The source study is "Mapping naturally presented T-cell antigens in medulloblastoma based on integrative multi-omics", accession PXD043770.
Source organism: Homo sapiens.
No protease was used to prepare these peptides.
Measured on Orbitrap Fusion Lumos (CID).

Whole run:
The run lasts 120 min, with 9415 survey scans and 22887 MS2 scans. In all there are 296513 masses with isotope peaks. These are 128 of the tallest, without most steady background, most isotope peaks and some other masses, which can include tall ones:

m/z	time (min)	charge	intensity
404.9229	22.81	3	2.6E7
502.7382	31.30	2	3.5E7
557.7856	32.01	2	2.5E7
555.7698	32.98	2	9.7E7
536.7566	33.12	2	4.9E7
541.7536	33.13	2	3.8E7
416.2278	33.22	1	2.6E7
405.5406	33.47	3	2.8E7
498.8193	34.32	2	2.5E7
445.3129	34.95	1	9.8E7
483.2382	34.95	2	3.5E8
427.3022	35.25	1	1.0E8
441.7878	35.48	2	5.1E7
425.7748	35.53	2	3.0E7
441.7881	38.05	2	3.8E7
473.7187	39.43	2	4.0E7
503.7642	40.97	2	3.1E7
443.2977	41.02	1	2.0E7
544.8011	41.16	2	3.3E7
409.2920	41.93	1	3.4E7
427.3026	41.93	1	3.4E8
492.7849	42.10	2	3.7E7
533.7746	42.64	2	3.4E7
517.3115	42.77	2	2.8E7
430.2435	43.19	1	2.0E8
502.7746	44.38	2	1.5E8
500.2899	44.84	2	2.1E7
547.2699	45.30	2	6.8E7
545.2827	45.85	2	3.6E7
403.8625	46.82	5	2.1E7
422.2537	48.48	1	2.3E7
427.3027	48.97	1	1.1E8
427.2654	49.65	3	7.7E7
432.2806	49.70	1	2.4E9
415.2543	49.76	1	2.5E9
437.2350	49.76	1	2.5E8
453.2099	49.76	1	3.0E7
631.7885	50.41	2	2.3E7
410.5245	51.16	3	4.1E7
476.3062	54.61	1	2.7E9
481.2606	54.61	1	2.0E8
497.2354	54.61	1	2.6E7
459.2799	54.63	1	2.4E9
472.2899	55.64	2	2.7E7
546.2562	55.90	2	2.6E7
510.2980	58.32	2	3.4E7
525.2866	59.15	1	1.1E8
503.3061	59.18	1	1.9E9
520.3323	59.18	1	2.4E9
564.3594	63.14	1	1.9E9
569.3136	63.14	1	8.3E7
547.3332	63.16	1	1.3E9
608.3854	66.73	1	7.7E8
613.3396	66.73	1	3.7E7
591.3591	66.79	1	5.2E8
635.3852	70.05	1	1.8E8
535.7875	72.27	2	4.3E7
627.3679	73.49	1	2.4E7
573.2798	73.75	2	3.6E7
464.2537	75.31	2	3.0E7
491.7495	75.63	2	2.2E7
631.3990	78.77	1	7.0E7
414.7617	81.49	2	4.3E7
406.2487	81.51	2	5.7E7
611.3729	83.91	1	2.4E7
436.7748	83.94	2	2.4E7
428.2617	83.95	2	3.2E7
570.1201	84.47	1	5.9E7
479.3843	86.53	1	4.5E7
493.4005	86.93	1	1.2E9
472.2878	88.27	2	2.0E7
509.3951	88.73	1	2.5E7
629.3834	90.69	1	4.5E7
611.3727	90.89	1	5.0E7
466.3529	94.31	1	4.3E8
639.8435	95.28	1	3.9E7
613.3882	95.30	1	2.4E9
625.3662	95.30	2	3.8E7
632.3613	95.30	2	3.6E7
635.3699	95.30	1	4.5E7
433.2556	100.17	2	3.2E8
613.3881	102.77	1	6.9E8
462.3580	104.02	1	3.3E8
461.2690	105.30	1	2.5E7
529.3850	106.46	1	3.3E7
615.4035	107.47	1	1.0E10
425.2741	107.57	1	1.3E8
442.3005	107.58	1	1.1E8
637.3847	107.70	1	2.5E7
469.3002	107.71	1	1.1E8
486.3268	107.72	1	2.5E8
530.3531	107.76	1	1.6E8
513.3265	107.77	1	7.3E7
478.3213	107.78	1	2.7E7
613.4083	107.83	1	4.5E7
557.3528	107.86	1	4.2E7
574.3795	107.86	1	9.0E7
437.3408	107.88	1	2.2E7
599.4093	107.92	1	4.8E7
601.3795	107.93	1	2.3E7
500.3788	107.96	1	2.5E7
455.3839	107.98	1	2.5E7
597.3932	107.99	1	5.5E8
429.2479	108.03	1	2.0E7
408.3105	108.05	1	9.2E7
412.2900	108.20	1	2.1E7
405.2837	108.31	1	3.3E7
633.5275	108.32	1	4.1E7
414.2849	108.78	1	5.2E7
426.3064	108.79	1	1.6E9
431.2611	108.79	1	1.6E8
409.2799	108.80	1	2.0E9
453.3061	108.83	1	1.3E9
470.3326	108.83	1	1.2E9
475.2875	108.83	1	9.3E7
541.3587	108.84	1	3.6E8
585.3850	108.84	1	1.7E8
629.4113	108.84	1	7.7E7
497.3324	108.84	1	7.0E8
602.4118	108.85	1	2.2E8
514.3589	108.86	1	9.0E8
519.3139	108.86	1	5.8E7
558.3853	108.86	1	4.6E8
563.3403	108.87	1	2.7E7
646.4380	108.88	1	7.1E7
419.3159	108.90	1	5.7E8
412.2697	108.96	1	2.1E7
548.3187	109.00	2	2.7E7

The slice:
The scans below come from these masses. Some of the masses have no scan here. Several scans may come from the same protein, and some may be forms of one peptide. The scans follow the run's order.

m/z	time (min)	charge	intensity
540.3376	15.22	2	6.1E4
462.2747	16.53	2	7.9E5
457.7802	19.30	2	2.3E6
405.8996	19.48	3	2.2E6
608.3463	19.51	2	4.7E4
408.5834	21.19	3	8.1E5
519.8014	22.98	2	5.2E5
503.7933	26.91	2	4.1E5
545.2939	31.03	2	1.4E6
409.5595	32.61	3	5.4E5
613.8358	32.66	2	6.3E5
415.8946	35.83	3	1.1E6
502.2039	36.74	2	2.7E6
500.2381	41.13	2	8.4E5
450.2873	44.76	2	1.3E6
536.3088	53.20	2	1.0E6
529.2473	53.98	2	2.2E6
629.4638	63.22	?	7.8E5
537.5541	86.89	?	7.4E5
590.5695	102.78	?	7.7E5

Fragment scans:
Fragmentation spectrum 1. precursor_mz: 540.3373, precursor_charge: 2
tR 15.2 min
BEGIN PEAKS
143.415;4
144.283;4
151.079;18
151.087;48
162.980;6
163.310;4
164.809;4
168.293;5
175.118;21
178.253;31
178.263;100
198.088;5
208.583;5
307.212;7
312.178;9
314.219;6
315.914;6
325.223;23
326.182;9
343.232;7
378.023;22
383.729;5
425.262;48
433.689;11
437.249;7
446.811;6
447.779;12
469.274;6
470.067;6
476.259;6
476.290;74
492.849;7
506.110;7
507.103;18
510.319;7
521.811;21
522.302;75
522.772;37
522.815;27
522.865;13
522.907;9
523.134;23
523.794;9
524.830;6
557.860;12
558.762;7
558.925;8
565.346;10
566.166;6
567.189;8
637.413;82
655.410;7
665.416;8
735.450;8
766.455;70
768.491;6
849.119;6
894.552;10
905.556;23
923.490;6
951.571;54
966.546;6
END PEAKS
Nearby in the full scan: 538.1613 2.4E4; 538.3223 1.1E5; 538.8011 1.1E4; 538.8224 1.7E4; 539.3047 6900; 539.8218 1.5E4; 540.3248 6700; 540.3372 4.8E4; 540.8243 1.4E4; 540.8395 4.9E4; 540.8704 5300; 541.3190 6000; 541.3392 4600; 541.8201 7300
Plausible peptides:
#1 KGKEVIIHR - 0.99
From: Selenoprotein N (SELENON, Q9NZV5)
Ion assignments: 175.118 -> y1 | 312.178 -> y2 | 314.219 -> b3 | 383.729 -> y6(2+) | 425.262 -> y3 | 447.779 -> y7(2+) | 476.290 -> y8(2+) | 637.413 -> y5 | 655.410 -> b6 | 766.455 -> y6 | 768.491 -> b7 | 894.552 -> y7 | 905.556 -> b8 | 951.571 -> y8

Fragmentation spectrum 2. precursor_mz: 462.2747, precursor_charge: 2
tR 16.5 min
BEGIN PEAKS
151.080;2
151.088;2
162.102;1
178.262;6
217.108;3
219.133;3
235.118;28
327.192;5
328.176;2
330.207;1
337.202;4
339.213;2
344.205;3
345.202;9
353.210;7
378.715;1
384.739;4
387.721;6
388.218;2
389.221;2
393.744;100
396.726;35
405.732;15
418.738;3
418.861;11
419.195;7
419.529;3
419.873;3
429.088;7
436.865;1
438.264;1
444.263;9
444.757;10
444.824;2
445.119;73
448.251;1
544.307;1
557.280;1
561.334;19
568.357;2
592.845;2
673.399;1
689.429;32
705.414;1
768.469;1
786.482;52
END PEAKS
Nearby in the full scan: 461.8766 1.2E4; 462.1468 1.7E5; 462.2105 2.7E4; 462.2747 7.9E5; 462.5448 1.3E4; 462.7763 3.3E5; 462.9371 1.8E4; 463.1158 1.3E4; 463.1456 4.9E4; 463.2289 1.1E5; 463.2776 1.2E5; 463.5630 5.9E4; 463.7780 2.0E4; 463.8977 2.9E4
Plausible peptides:
#1 HPKRSVSL - 0.99
From: BCL2/adenovirus E1B 19 kDa protein-interacting protein 3-like (BNIP3L, O60238)
Ion assignments: 217.108 -> b2-H2O | 219.133 -> y2 | 235.118 -> b2 | 344.205 -> b6-H2O(2+) | 345.202 -> b3-H2O | 353.210 -> b6(2+) | 384.739 -> y7-H2O(2+) | 387.721 -> b7-H2O(2+) | 393.744 -> y7(2+) | 396.726 -> b7(2+) | 544.307 -> y5-NH3 | 561.334 -> y5 | 568.357 -> int(PKRSV) | 689.429 -> y6 | 705.414 -> b6 | 768.469 -> y7-H2O | 786.482 -> y7

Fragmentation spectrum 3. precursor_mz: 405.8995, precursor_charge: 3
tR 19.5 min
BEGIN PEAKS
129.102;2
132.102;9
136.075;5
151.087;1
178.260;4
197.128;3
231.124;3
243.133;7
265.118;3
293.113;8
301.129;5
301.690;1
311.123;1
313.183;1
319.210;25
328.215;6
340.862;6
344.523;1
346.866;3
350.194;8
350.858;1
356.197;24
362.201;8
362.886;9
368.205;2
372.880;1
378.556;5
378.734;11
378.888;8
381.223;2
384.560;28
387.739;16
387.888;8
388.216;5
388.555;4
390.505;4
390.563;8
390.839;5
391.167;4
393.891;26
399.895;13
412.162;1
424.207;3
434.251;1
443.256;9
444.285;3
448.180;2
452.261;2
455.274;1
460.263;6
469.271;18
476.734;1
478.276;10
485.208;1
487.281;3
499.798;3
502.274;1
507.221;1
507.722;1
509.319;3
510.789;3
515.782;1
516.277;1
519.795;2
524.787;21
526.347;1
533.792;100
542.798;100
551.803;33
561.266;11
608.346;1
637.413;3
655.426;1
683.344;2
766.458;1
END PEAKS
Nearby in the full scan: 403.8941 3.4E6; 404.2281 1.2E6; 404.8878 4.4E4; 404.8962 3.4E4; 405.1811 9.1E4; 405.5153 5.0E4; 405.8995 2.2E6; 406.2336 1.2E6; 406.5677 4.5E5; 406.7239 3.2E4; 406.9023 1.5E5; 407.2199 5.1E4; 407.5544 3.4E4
Plausible peptides:
#1 ELRKKHYEL - 0.99
From: Huntingtin-interacting protein 1 (HIP1, O00291)
Ion assignments: 132.102 -> y1 | 136.075 -> Imm-Y | 243.133 -> b2 | 265.118 -> int(YE-CO) | 293.113 -> int(YE) | 301.129 -> int(HY) | 319.210 -> b5-H2O(2+) | 328.215 -> b5(2+) | 362.886 -> y8(3+) | 381.223 -> b3-H2O | 387.739 -> b6-H2O(2+) | 399.895 -> precursor-H2O(3+) | 424.207 -> y3 | 469.271 -> b7-H2O(2+) | 478.276 -> b7(2+) | 487.281 -> y7(2+) | 509.319 -> b4-H2O | 533.792 -> b8-H2O(2+) | 542.798 -> b8(2+) | 561.266 -> y4 | 608.346 -> precursor(2+) | 637.413 -> b5-H2O | 655.426 -> b5

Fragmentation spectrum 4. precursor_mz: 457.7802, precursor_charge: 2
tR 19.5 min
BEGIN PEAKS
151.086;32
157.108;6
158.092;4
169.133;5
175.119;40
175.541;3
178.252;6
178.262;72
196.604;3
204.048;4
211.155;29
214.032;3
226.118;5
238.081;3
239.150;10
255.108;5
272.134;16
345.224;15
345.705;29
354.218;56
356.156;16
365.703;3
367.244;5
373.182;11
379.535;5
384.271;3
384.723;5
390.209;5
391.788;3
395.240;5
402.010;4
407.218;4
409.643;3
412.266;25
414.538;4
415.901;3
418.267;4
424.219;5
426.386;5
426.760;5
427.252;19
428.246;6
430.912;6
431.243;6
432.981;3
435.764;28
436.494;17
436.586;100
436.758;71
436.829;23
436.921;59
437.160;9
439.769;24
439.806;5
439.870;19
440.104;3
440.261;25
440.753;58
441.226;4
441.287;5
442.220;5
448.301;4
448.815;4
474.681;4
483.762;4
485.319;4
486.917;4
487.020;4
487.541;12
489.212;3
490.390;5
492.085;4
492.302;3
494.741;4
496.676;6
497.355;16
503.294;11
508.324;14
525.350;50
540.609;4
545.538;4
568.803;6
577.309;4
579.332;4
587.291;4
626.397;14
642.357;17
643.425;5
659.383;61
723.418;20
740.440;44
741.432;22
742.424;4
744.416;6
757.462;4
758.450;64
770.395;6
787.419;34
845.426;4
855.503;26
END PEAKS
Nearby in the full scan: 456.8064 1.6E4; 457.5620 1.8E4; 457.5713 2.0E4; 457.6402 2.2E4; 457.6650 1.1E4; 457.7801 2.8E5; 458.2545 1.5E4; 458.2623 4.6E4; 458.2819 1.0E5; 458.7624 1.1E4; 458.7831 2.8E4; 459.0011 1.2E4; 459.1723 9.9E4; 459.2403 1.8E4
Plausible peptides:
#1 RVGVITNR - 0.99
From: Small ribosomal subunit protein eS4, Y isoform 1 (RPS4Y1, P22090) (or a close relative)
Ion assignments: 157.108 -> y1-H2O | 158.092 -> y1-NH3 | 175.119 -> y1 | 239.150 -> b2-NH3 | 272.134 -> y2-NH3 | 373.182 -> y3-NH3 | 384.271 -> a4 | 390.209 -> y3 | 395.240 -> b4-NH3 | 412.266 -> b4 | 497.355 -> a5 | 503.294 -> y4 | 508.324 -> b5-NH3 | 525.350 -> b5 | 626.397 -> b6 | 642.357 -> y6-NH3 | 659.383 -> y6 | 723.418 -> b7-NH3 | 740.440 -> b7 | 758.450 -> y7

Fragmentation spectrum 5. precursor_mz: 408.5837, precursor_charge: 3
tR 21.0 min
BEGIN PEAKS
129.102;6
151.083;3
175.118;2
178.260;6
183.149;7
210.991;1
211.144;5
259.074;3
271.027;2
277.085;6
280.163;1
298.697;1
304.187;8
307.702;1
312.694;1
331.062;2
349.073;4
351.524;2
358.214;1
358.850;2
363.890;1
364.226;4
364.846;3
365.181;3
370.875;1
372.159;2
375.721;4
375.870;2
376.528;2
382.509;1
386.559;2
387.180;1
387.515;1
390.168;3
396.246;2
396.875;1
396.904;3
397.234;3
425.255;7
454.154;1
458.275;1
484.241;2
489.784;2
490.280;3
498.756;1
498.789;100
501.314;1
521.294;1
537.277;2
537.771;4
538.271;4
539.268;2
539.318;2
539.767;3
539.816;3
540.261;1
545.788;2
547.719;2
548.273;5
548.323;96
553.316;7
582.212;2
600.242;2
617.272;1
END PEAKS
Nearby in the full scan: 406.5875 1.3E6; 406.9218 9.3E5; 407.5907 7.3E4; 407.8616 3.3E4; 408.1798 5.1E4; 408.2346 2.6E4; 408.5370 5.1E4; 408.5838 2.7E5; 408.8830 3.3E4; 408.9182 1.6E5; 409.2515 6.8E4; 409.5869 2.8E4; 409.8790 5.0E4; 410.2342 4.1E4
Plausible peptides:
#1 KVFVGRFKSR - 0.99
From: Polyadenylate-binding protein 1 (PABPC1, P11940) (or a close relative)
Ion assignments: 175.118 -> y1 | 211.144 -> b2-NH3 | 358.214 -> b3-NH3 | 375.721 -> y6(2+) | 425.255 -> y7(2+) | 489.784 -> y8-H2O(2+) | 490.280 -> y8-NH3(2+) | 498.789 -> y8(2+) | 539.318 -> y9-H2O(2+) | 548.323 -> y9(2+)

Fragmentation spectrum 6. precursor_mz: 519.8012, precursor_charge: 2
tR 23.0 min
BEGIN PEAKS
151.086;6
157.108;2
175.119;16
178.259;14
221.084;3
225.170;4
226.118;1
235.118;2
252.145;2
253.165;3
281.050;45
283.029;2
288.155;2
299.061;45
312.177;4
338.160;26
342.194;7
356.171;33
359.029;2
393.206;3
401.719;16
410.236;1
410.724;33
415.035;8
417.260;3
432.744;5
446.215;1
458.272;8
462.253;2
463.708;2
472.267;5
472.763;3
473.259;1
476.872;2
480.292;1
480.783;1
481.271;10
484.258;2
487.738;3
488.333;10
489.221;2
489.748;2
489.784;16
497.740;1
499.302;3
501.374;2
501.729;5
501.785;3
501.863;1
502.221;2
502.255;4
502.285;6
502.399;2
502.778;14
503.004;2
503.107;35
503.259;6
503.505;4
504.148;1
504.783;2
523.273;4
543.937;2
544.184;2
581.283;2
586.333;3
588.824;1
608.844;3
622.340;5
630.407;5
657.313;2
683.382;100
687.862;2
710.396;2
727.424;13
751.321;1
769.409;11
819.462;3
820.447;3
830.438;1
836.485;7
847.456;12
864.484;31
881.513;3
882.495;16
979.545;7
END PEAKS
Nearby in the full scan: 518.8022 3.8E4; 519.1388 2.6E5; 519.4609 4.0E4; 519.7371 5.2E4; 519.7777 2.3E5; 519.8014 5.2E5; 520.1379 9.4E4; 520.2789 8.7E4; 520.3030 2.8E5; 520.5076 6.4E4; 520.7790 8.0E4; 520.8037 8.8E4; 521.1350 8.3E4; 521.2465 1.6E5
Plausible peptides:
#1 RLFVPNHR - 0.99
From: Selenoprotein N (SELENON, Q9NZV5)
Ion assignments: 157.108 -> y1-H2O | 175.119 -> y1 | 253.165 -> b2-NH3 | 312.177 -> y2 | 417.260 -> b3 | 432.744 -> b7(2+) | 499.302 -> b4-NH3 | 523.273 -> y4 | 622.340 -> y5 | 710.396 -> b6-NH3 | 727.424 -> b6 | 769.409 -> y6 | 836.485 -> a7 | 847.456 -> b7-NH3 | 864.484 -> b7 | 882.495 -> y7

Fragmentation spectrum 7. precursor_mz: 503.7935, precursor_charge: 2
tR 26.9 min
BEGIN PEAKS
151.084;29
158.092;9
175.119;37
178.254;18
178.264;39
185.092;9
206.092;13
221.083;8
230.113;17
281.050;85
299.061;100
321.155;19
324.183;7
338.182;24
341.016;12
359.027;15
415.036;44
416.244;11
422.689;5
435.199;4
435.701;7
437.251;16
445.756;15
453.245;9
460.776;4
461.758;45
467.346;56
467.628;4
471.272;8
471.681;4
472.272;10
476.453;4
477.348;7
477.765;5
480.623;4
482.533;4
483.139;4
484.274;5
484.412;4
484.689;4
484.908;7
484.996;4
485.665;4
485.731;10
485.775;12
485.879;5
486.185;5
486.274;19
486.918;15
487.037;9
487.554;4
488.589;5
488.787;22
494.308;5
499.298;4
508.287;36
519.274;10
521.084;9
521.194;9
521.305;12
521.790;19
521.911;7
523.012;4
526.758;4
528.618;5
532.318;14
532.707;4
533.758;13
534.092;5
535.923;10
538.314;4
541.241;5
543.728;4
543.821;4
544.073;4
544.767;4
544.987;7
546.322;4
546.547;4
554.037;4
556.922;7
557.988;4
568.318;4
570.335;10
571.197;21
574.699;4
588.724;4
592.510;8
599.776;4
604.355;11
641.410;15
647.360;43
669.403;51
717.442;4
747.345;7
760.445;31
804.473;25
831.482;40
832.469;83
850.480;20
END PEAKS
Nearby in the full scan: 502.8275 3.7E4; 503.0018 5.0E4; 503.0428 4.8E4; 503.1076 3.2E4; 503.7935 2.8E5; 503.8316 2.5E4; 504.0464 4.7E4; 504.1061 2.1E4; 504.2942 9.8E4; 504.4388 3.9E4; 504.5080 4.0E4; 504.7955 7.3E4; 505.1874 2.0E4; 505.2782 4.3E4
Plausible peptides:
#1 SAALRAVYR - 0.99
From: Threonylcarbamoyl-AMP synthase (YRDC, Q86U90)
Ion assignments: 158.092 -> y1-NH3 | 175.119 -> y1 | 230.113 -> b3 | 321.155 -> y2-NH3 | 324.183 -> y5-NH3(2+) | 338.182 -> y2 | 416.244 -> y7-NH3(2+) | 437.251 -> y3 | 499.298 -> b5 | 508.287 -> y4 | 570.335 -> b6 | 641.410 -> a7 | 647.360 -> y5-NH3 | 669.403 -> b7 | 760.445 -> y6-NH3 | 804.473 -> a8 | 831.482 -> y7-NH3 | 832.469 -> b8

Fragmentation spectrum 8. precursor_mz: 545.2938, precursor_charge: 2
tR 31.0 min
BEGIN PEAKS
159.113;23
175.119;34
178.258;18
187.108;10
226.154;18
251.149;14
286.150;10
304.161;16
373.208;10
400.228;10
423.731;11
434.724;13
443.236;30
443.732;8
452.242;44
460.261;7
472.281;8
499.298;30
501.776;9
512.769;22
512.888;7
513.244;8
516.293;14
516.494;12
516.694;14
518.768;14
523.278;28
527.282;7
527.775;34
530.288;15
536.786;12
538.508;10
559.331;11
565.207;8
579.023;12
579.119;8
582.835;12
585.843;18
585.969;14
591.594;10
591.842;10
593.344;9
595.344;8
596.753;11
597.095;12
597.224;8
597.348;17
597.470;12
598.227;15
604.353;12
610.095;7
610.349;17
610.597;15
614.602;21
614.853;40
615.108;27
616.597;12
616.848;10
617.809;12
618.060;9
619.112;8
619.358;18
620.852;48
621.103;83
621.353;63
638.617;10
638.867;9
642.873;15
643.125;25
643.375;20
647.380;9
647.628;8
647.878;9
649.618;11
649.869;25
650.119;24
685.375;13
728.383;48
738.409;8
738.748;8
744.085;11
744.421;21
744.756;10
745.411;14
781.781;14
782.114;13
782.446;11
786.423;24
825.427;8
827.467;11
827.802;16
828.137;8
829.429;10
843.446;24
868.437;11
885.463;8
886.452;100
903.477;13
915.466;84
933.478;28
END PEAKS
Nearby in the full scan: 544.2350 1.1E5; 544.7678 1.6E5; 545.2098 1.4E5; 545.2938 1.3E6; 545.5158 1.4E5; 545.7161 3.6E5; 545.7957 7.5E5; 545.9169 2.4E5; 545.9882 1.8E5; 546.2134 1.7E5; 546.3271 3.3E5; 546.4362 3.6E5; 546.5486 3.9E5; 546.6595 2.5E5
Plausible peptides:
#1 SVGTWVRER - 0.99
From: KN motif and ankyrin repeat domain-containing protein 2 (KANK2, Q63ZY3)
Ion assignments: 159.113 -> a2 | 175.119 -> y1 | 187.108 -> b2 | 286.150 -> y2-H2O | 304.161 -> y2 | 373.208 -> y5(2+) | 423.731 -> y6(2+) | 443.236 -> y3-NH3 | 443.732 -> y7-NH3(2+) | 452.242 -> y7(2+) | 460.261 -> y3 | 501.776 -> y8(2+) | 513.244 -> b5-H2O | 559.331 -> y4 | 728.383 -> y5-NH3 | 745.411 -> y5 | 786.423 -> b7 | 829.429 -> y6-NH3 | 885.463 -> y7-H2O | 886.452 -> y7-NH3 | 903.477 -> y7 | 915.466 -> b8

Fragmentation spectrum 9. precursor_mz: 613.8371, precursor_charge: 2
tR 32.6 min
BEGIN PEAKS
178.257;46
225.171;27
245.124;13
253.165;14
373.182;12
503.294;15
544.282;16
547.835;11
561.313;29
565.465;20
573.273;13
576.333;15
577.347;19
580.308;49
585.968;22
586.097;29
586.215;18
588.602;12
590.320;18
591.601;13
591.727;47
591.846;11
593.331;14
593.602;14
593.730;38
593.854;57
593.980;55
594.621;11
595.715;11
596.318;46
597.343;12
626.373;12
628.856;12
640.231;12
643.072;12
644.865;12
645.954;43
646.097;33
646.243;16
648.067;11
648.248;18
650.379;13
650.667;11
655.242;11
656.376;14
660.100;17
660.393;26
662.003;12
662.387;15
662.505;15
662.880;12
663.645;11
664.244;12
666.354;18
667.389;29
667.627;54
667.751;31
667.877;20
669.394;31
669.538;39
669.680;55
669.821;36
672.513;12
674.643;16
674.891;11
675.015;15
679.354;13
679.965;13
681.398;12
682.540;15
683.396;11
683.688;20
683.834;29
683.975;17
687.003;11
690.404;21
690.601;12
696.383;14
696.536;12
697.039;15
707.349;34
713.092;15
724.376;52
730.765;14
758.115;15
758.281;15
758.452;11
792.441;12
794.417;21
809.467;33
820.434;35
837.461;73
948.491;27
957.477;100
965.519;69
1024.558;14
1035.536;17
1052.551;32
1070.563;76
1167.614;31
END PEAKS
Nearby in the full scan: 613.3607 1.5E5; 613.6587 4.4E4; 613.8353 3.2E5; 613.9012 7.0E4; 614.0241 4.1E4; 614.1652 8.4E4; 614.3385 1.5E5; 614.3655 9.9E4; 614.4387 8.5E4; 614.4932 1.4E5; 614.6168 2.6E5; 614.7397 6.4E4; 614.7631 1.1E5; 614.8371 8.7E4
Plausible peptides:
#1 RIYQYIQSR - 0.99
From: Dual specificity tyrosine-phosphorylation-regulated kinase 1A (DYRK1A, Q13627) (or a close relative)
Ion assignments: 245.124 -> y2-NH3 | 253.165 -> b2-NH3 | 373.182 -> y3-NH3 | 503.294 -> y4 | 544.282 -> b4-NH3 | 561.313 -> b4 | 666.354 -> y5 | 696.383 -> a5 | 707.349 -> b5-NH3 | 724.376 -> b5 | 794.417 -> y6 | 809.467 -> a6 | 820.434 -> b6-NH3 | 837.461 -> b6 | 948.491 -> b7-NH3 | 957.477 -> y7 | 965.519 -> b7 | 1024.558 -> a8 | 1052.551 -> b8 | 1070.563 -> y8

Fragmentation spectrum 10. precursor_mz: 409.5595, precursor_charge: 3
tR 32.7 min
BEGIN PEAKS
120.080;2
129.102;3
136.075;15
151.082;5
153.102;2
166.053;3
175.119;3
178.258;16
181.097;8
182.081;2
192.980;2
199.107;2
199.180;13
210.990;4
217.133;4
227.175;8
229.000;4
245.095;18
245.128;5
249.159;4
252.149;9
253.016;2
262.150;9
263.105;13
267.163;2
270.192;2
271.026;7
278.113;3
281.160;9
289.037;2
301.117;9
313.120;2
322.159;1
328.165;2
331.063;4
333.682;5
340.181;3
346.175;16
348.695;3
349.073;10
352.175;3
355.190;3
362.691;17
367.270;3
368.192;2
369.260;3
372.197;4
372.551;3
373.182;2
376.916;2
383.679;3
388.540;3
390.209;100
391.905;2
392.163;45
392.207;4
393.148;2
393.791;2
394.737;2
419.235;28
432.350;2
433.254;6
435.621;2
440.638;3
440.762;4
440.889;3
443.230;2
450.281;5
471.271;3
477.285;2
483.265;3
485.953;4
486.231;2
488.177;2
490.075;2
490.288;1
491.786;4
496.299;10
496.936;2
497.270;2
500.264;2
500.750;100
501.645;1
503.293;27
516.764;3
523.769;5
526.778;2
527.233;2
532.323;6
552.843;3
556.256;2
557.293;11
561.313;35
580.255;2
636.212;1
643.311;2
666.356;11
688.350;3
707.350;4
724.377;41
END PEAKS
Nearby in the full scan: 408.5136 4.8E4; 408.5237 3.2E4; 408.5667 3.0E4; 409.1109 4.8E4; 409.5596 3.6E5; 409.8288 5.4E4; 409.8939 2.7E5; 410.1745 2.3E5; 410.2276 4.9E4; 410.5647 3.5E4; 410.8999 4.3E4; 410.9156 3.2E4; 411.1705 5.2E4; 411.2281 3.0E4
The same neutral mass as scan 9, at another charge and at about the same time. Shared peaks include that scan's b4, b5, y4 and y5.
Plausible peptides:
#1 RIYQYIQSR - 0.99
From: Dual specificity tyrosine-phosphorylation-regulated kinase 1A (DYRK1A, Q13627) (or a close relative)
Ion assignments: 136.075 -> Imm-Y | 175.119 -> y1 | 217.133 -> b3(2+) | 252.149 -> y4(2+) | 262.150 -> y2 | 270.192 -> b2 | 281.160 -> b4(2+) | 333.682 -> y5(2+) | 362.691 -> b5(2+) | 372.197 -> y3-H2O | 373.182 -> y3-NH3 | 390.209 -> y3 | 419.235 -> b6(2+) | 433.254 -> b3 | 483.265 -> b7(2+) | 503.293 -> y4 | 526.778 -> b8(2+) | 561.313 -> b4 | 666.356 -> y5 | 707.350 -> b5-NH3 | 724.377 -> b5

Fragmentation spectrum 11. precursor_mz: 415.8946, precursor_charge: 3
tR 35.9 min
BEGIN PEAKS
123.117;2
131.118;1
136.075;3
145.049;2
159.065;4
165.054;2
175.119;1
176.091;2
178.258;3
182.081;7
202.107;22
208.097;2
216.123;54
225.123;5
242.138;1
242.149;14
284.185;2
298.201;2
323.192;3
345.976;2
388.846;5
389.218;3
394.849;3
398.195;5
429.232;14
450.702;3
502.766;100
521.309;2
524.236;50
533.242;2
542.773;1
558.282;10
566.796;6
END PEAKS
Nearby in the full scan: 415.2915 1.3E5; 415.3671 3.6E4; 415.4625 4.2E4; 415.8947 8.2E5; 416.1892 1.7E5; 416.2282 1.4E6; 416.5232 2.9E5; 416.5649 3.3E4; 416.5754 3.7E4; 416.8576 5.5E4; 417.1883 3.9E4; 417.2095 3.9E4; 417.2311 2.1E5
Plausible peptides:
#1 LQFPDRSVQR - 0.95
From: Transcription termination factor 2 (TTF2, Q9UNY4)
Ion assignments: 175.119 -> y1 | 225.123 -> b2-NH3 | 242.149 -> b2 | 323.192 -> y5(2+) | 389.218 -> b3 | 429.232 -> y7(2+) | 502.766 -> y8(2+) | 558.282 -> y9-NH3(2+) | 566.796 -> y9(2+)

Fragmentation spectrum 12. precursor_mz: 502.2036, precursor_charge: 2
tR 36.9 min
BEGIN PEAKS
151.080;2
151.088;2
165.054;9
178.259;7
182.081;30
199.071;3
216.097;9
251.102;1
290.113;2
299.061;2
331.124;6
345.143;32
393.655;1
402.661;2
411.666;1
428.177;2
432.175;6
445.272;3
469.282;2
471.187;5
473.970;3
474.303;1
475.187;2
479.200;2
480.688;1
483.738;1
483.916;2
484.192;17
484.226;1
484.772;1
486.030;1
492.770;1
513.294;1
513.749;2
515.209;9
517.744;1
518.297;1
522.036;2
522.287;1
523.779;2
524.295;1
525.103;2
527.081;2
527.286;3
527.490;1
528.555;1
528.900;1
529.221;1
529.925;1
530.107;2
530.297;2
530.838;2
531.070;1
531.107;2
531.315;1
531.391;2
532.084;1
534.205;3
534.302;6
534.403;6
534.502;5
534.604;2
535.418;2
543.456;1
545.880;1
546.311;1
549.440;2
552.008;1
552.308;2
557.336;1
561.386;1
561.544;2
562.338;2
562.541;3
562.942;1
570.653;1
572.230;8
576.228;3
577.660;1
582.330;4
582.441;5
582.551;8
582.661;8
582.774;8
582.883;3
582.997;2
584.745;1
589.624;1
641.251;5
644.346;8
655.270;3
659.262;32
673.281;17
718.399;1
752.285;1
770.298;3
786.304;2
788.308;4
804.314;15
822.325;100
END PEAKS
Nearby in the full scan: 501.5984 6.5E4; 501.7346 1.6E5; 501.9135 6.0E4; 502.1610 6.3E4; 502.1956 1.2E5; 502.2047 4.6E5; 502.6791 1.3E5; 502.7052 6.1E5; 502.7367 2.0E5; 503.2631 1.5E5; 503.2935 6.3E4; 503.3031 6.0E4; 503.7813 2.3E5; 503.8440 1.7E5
Plausible peptides:
#1 NTDPSGSYY - 0.99
From: Exocyst complex component 3-like protein (EXOC3L1, Q86VI1)
Ion assignments: 182.081 -> y1 | 199.071 -> b2-NH3 | 216.097 -> b2 | 251.102 -> int(SY) | 331.124 -> b3 | 345.143 -> y2 | 428.177 -> b4 | 432.175 -> y3 | 471.187 -> y4-H2O | 515.209 -> b5 | 572.230 -> b6 | 576.228 -> y5 | 641.251 -> b7-H2O | 655.270 -> y6-H2O | 659.262 -> b7 | 673.281 -> y6 | 770.298 -> y7-H2O | 788.308 -> y7 | 804.314 -> b8-H2O | 822.325 -> b8

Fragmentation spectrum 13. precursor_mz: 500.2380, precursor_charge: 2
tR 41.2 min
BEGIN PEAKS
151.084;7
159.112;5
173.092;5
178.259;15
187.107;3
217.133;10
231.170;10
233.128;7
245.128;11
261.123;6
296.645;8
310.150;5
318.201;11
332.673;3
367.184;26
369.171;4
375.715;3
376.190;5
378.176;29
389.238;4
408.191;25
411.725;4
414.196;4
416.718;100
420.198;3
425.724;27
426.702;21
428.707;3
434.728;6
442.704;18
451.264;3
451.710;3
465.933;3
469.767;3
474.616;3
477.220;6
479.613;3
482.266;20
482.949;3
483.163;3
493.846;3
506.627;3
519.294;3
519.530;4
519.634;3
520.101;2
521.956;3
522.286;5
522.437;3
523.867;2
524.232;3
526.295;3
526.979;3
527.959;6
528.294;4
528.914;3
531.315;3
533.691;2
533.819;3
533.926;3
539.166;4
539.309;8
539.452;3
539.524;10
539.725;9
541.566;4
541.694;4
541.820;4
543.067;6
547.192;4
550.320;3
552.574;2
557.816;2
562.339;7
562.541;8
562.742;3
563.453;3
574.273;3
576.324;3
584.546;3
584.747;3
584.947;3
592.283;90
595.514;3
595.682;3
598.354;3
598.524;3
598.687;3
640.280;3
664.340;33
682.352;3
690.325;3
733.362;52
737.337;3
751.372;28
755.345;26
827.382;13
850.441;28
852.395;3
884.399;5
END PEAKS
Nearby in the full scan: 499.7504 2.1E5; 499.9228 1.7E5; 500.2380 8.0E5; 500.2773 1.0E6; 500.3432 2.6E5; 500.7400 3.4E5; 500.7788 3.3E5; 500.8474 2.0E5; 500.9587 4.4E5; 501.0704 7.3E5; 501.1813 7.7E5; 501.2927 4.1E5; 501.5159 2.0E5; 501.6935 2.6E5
Plausible peptides:
#1 FPYPGQHGP - 0.99
From: T-box brain protein 1 (TBR1, Q16650)
Ion assignments: 173.092 -> y2 | 217.133 -> a2 | 245.128 -> b2 | 296.645 -> y6(2+) | 310.150 -> y3 | 378.176 -> y7(2+) | 408.191 -> b3 | 414.196 -> b7(2+) | 420.198 -> y4-H2O | 426.702 -> y8(2+) | 442.704 -> b8(2+) | 477.220 -> int(PGQHG) | 592.283 -> y6 | 690.325 -> b6 | 755.345 -> y7 | 827.382 -> b7 | 852.395 -> y8 | 884.399 -> b8

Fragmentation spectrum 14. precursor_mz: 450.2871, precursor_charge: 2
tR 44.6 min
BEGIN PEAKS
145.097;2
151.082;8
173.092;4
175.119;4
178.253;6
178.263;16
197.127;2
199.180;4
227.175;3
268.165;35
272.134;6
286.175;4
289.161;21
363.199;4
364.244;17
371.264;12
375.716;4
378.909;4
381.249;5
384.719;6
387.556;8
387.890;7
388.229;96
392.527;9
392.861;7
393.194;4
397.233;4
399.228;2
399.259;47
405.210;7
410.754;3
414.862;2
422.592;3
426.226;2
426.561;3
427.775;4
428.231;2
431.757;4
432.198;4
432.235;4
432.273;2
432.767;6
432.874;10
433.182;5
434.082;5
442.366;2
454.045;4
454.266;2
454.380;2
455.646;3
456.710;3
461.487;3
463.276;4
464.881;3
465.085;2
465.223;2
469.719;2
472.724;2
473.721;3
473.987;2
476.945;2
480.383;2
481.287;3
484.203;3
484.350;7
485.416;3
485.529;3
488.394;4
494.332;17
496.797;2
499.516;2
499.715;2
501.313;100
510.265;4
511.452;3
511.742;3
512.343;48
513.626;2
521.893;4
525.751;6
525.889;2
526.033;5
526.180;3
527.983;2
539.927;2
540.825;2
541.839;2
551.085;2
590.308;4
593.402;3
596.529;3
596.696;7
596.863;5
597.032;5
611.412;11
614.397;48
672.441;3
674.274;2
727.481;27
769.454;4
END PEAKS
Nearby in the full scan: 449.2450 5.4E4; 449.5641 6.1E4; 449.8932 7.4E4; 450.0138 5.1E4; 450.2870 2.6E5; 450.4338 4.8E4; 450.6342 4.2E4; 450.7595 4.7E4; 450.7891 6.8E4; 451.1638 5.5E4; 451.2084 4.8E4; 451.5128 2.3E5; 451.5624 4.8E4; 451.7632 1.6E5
Plausible peptides:
#1 ATLLIVNR - 0.99
From: E3 ubiquitin-protein ligase BRE1B (RNF40, O75150)
Ion assignments: 145.097 -> a2 | 173.092 -> b2 | 175.119 -> y1 | 199.180 -> int(LL-CO) | 227.175 -> int(LL) | 268.165 -> b3-H2O | 272.134 -> y2-NH3 | 286.175 -> b3 | 289.161 -> y2 | 364.244 -> y6(2+) | 371.264 -> a4 | 381.249 -> b4-H2O | 388.229 -> y3 | 399.259 -> b4 | 484.350 -> a5 | 494.332 -> b5-H2O | 501.313 -> y4 | 512.343 -> b5 | 593.402 -> b6-H2O | 611.412 -> b6 | 614.397 -> y5 | 727.481 -> y6

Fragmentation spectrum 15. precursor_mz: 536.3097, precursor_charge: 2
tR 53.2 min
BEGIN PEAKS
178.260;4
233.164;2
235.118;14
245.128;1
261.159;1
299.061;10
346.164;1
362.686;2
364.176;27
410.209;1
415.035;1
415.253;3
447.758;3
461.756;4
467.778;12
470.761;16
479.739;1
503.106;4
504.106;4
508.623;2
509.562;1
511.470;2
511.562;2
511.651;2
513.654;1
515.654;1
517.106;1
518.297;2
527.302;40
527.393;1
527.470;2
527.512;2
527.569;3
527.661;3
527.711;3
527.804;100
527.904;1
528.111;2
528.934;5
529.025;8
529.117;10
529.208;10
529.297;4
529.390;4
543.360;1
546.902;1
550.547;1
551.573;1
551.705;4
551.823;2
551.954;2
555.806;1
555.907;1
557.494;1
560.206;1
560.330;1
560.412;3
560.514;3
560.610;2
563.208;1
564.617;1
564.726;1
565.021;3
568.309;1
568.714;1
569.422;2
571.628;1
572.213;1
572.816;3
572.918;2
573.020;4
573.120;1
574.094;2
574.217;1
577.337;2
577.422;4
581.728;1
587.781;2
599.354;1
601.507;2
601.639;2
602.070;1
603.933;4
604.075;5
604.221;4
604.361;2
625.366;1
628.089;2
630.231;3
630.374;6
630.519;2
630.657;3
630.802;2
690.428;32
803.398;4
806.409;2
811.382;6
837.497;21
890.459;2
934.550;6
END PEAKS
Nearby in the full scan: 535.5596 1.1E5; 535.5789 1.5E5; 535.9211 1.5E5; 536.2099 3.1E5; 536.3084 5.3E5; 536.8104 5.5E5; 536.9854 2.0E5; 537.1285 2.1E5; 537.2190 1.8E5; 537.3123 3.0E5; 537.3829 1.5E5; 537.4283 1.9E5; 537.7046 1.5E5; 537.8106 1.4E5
Plausible peptides:
#1 HPFFGRVVL - 0.90
From: ER degradation-enhancing alpha-mannosidase-like protein 3 (EDEM3, Q9BZQ6)
Ion assignments: 235.118 -> b2 | 245.128 -> int(PF) | 362.686 -> b6-H2O(2+) | 364.176 -> b3-H2O | 461.756 -> b8-H2O(2+) | 467.778 -> y8(2+) | 470.761 -> b8(2+) | 527.302 -> precursor-H2O(2+) | 543.360 -> y5 | 690.428 -> y6 | 837.497 -> y7 | 934.550 -> y8

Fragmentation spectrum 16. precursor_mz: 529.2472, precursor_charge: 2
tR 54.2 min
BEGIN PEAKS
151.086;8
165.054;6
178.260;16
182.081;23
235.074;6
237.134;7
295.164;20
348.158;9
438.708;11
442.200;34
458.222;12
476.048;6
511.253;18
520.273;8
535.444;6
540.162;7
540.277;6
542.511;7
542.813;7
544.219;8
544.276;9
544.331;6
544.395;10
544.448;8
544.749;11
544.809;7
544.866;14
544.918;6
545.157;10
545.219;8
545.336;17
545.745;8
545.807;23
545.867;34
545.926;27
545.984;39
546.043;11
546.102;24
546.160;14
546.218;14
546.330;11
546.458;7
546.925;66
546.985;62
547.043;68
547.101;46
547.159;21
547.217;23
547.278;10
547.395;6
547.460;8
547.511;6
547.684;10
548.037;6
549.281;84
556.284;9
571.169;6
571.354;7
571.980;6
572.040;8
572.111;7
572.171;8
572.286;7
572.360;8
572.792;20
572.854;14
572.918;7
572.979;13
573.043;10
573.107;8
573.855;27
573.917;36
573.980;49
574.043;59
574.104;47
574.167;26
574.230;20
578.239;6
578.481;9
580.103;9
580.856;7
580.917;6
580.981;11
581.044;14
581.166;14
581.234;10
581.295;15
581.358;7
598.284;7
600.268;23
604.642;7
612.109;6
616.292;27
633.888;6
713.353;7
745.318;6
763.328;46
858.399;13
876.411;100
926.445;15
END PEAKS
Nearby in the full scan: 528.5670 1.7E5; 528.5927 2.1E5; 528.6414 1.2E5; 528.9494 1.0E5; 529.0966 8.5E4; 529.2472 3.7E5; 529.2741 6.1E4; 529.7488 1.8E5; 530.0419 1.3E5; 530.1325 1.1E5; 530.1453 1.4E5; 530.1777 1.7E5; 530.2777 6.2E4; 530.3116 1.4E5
Plausible peptides:
#1 QSEIASM[+15.9949]LY - 0.99
From: KN motif and ankyrin repeat domain-containing protein 2 (KANK2, Q63ZY3)
Ion assignments: 182.081 -> y1 | 295.164 -> y2 | 442.200 -> y3 | 458.222 -> b4 | 511.253 -> b5-H2O | 598.284 -> b6-H2O | 600.268 -> y5 | 616.292 -> b6 | 713.353 -> y6 | 745.318 -> b7-H2O | 763.328 -> b7 | 858.399 -> b8-H2O | 876.411 -> b8

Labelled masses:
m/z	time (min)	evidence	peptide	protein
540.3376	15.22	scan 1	KGKEVIIHR	SELENON
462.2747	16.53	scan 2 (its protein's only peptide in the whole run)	HPKRSVSL	BNIP3L (rests on one peptide)
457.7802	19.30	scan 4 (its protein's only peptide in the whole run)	RVGVITNR	RPS4Y1 (or a close relative) (rests on one peptide)
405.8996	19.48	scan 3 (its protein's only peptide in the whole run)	ELRKKHYEL	HIP1 (rests on one peptide)
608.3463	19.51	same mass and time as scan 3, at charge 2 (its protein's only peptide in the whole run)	ELRKKHYEL	HIP1 (rests on one peptide)
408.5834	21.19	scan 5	KVFVGRFKSR	PABPC1 (or a close relative)
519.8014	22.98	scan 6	RLFVPNHR	SELENON
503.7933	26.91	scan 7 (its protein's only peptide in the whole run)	SAALRAVYR	YRDC (rests on one peptide)
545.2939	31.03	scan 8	SVGTWVRER	KANK2
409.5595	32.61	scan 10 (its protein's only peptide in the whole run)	RIYQYIQSR	DYRK1A (or a close relative) (rests on one peptide)
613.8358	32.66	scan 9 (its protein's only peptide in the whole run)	RIYQYIQSR	DYRK1A (or a close relative) (rests on one peptide)
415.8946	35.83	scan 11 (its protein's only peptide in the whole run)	LQFPDRSVQR	TTF2 (rests on one peptide)
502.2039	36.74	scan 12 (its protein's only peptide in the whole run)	NTDPSGSYY	EXOC3L1 (rests on one peptide)
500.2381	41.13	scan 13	FPYPGQHGP	TBR1
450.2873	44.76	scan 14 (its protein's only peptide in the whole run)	ATLLIVNR	RNF40 (rests on one peptide)
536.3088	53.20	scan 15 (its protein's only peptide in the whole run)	HPFFGRVVL	EDEM3 (rests on one peptide)
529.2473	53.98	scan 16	QSEIASM[+15.9949]LY	KANK2
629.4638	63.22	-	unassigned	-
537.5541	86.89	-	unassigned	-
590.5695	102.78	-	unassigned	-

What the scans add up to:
- Scans 1 and 6: 2 peptides of Selenoprotein N (SELENON, Q9NZV5). These scans cover residues 246-254 and 330-337 of its 590 residues.
- Scans 8 and 16: 2 peptides of KN motif and ankyrin repeat domain-containing protein 2 (KANK2, Q63ZY3). These scans cover residues 266-274 and 818-826 of its 851 residues.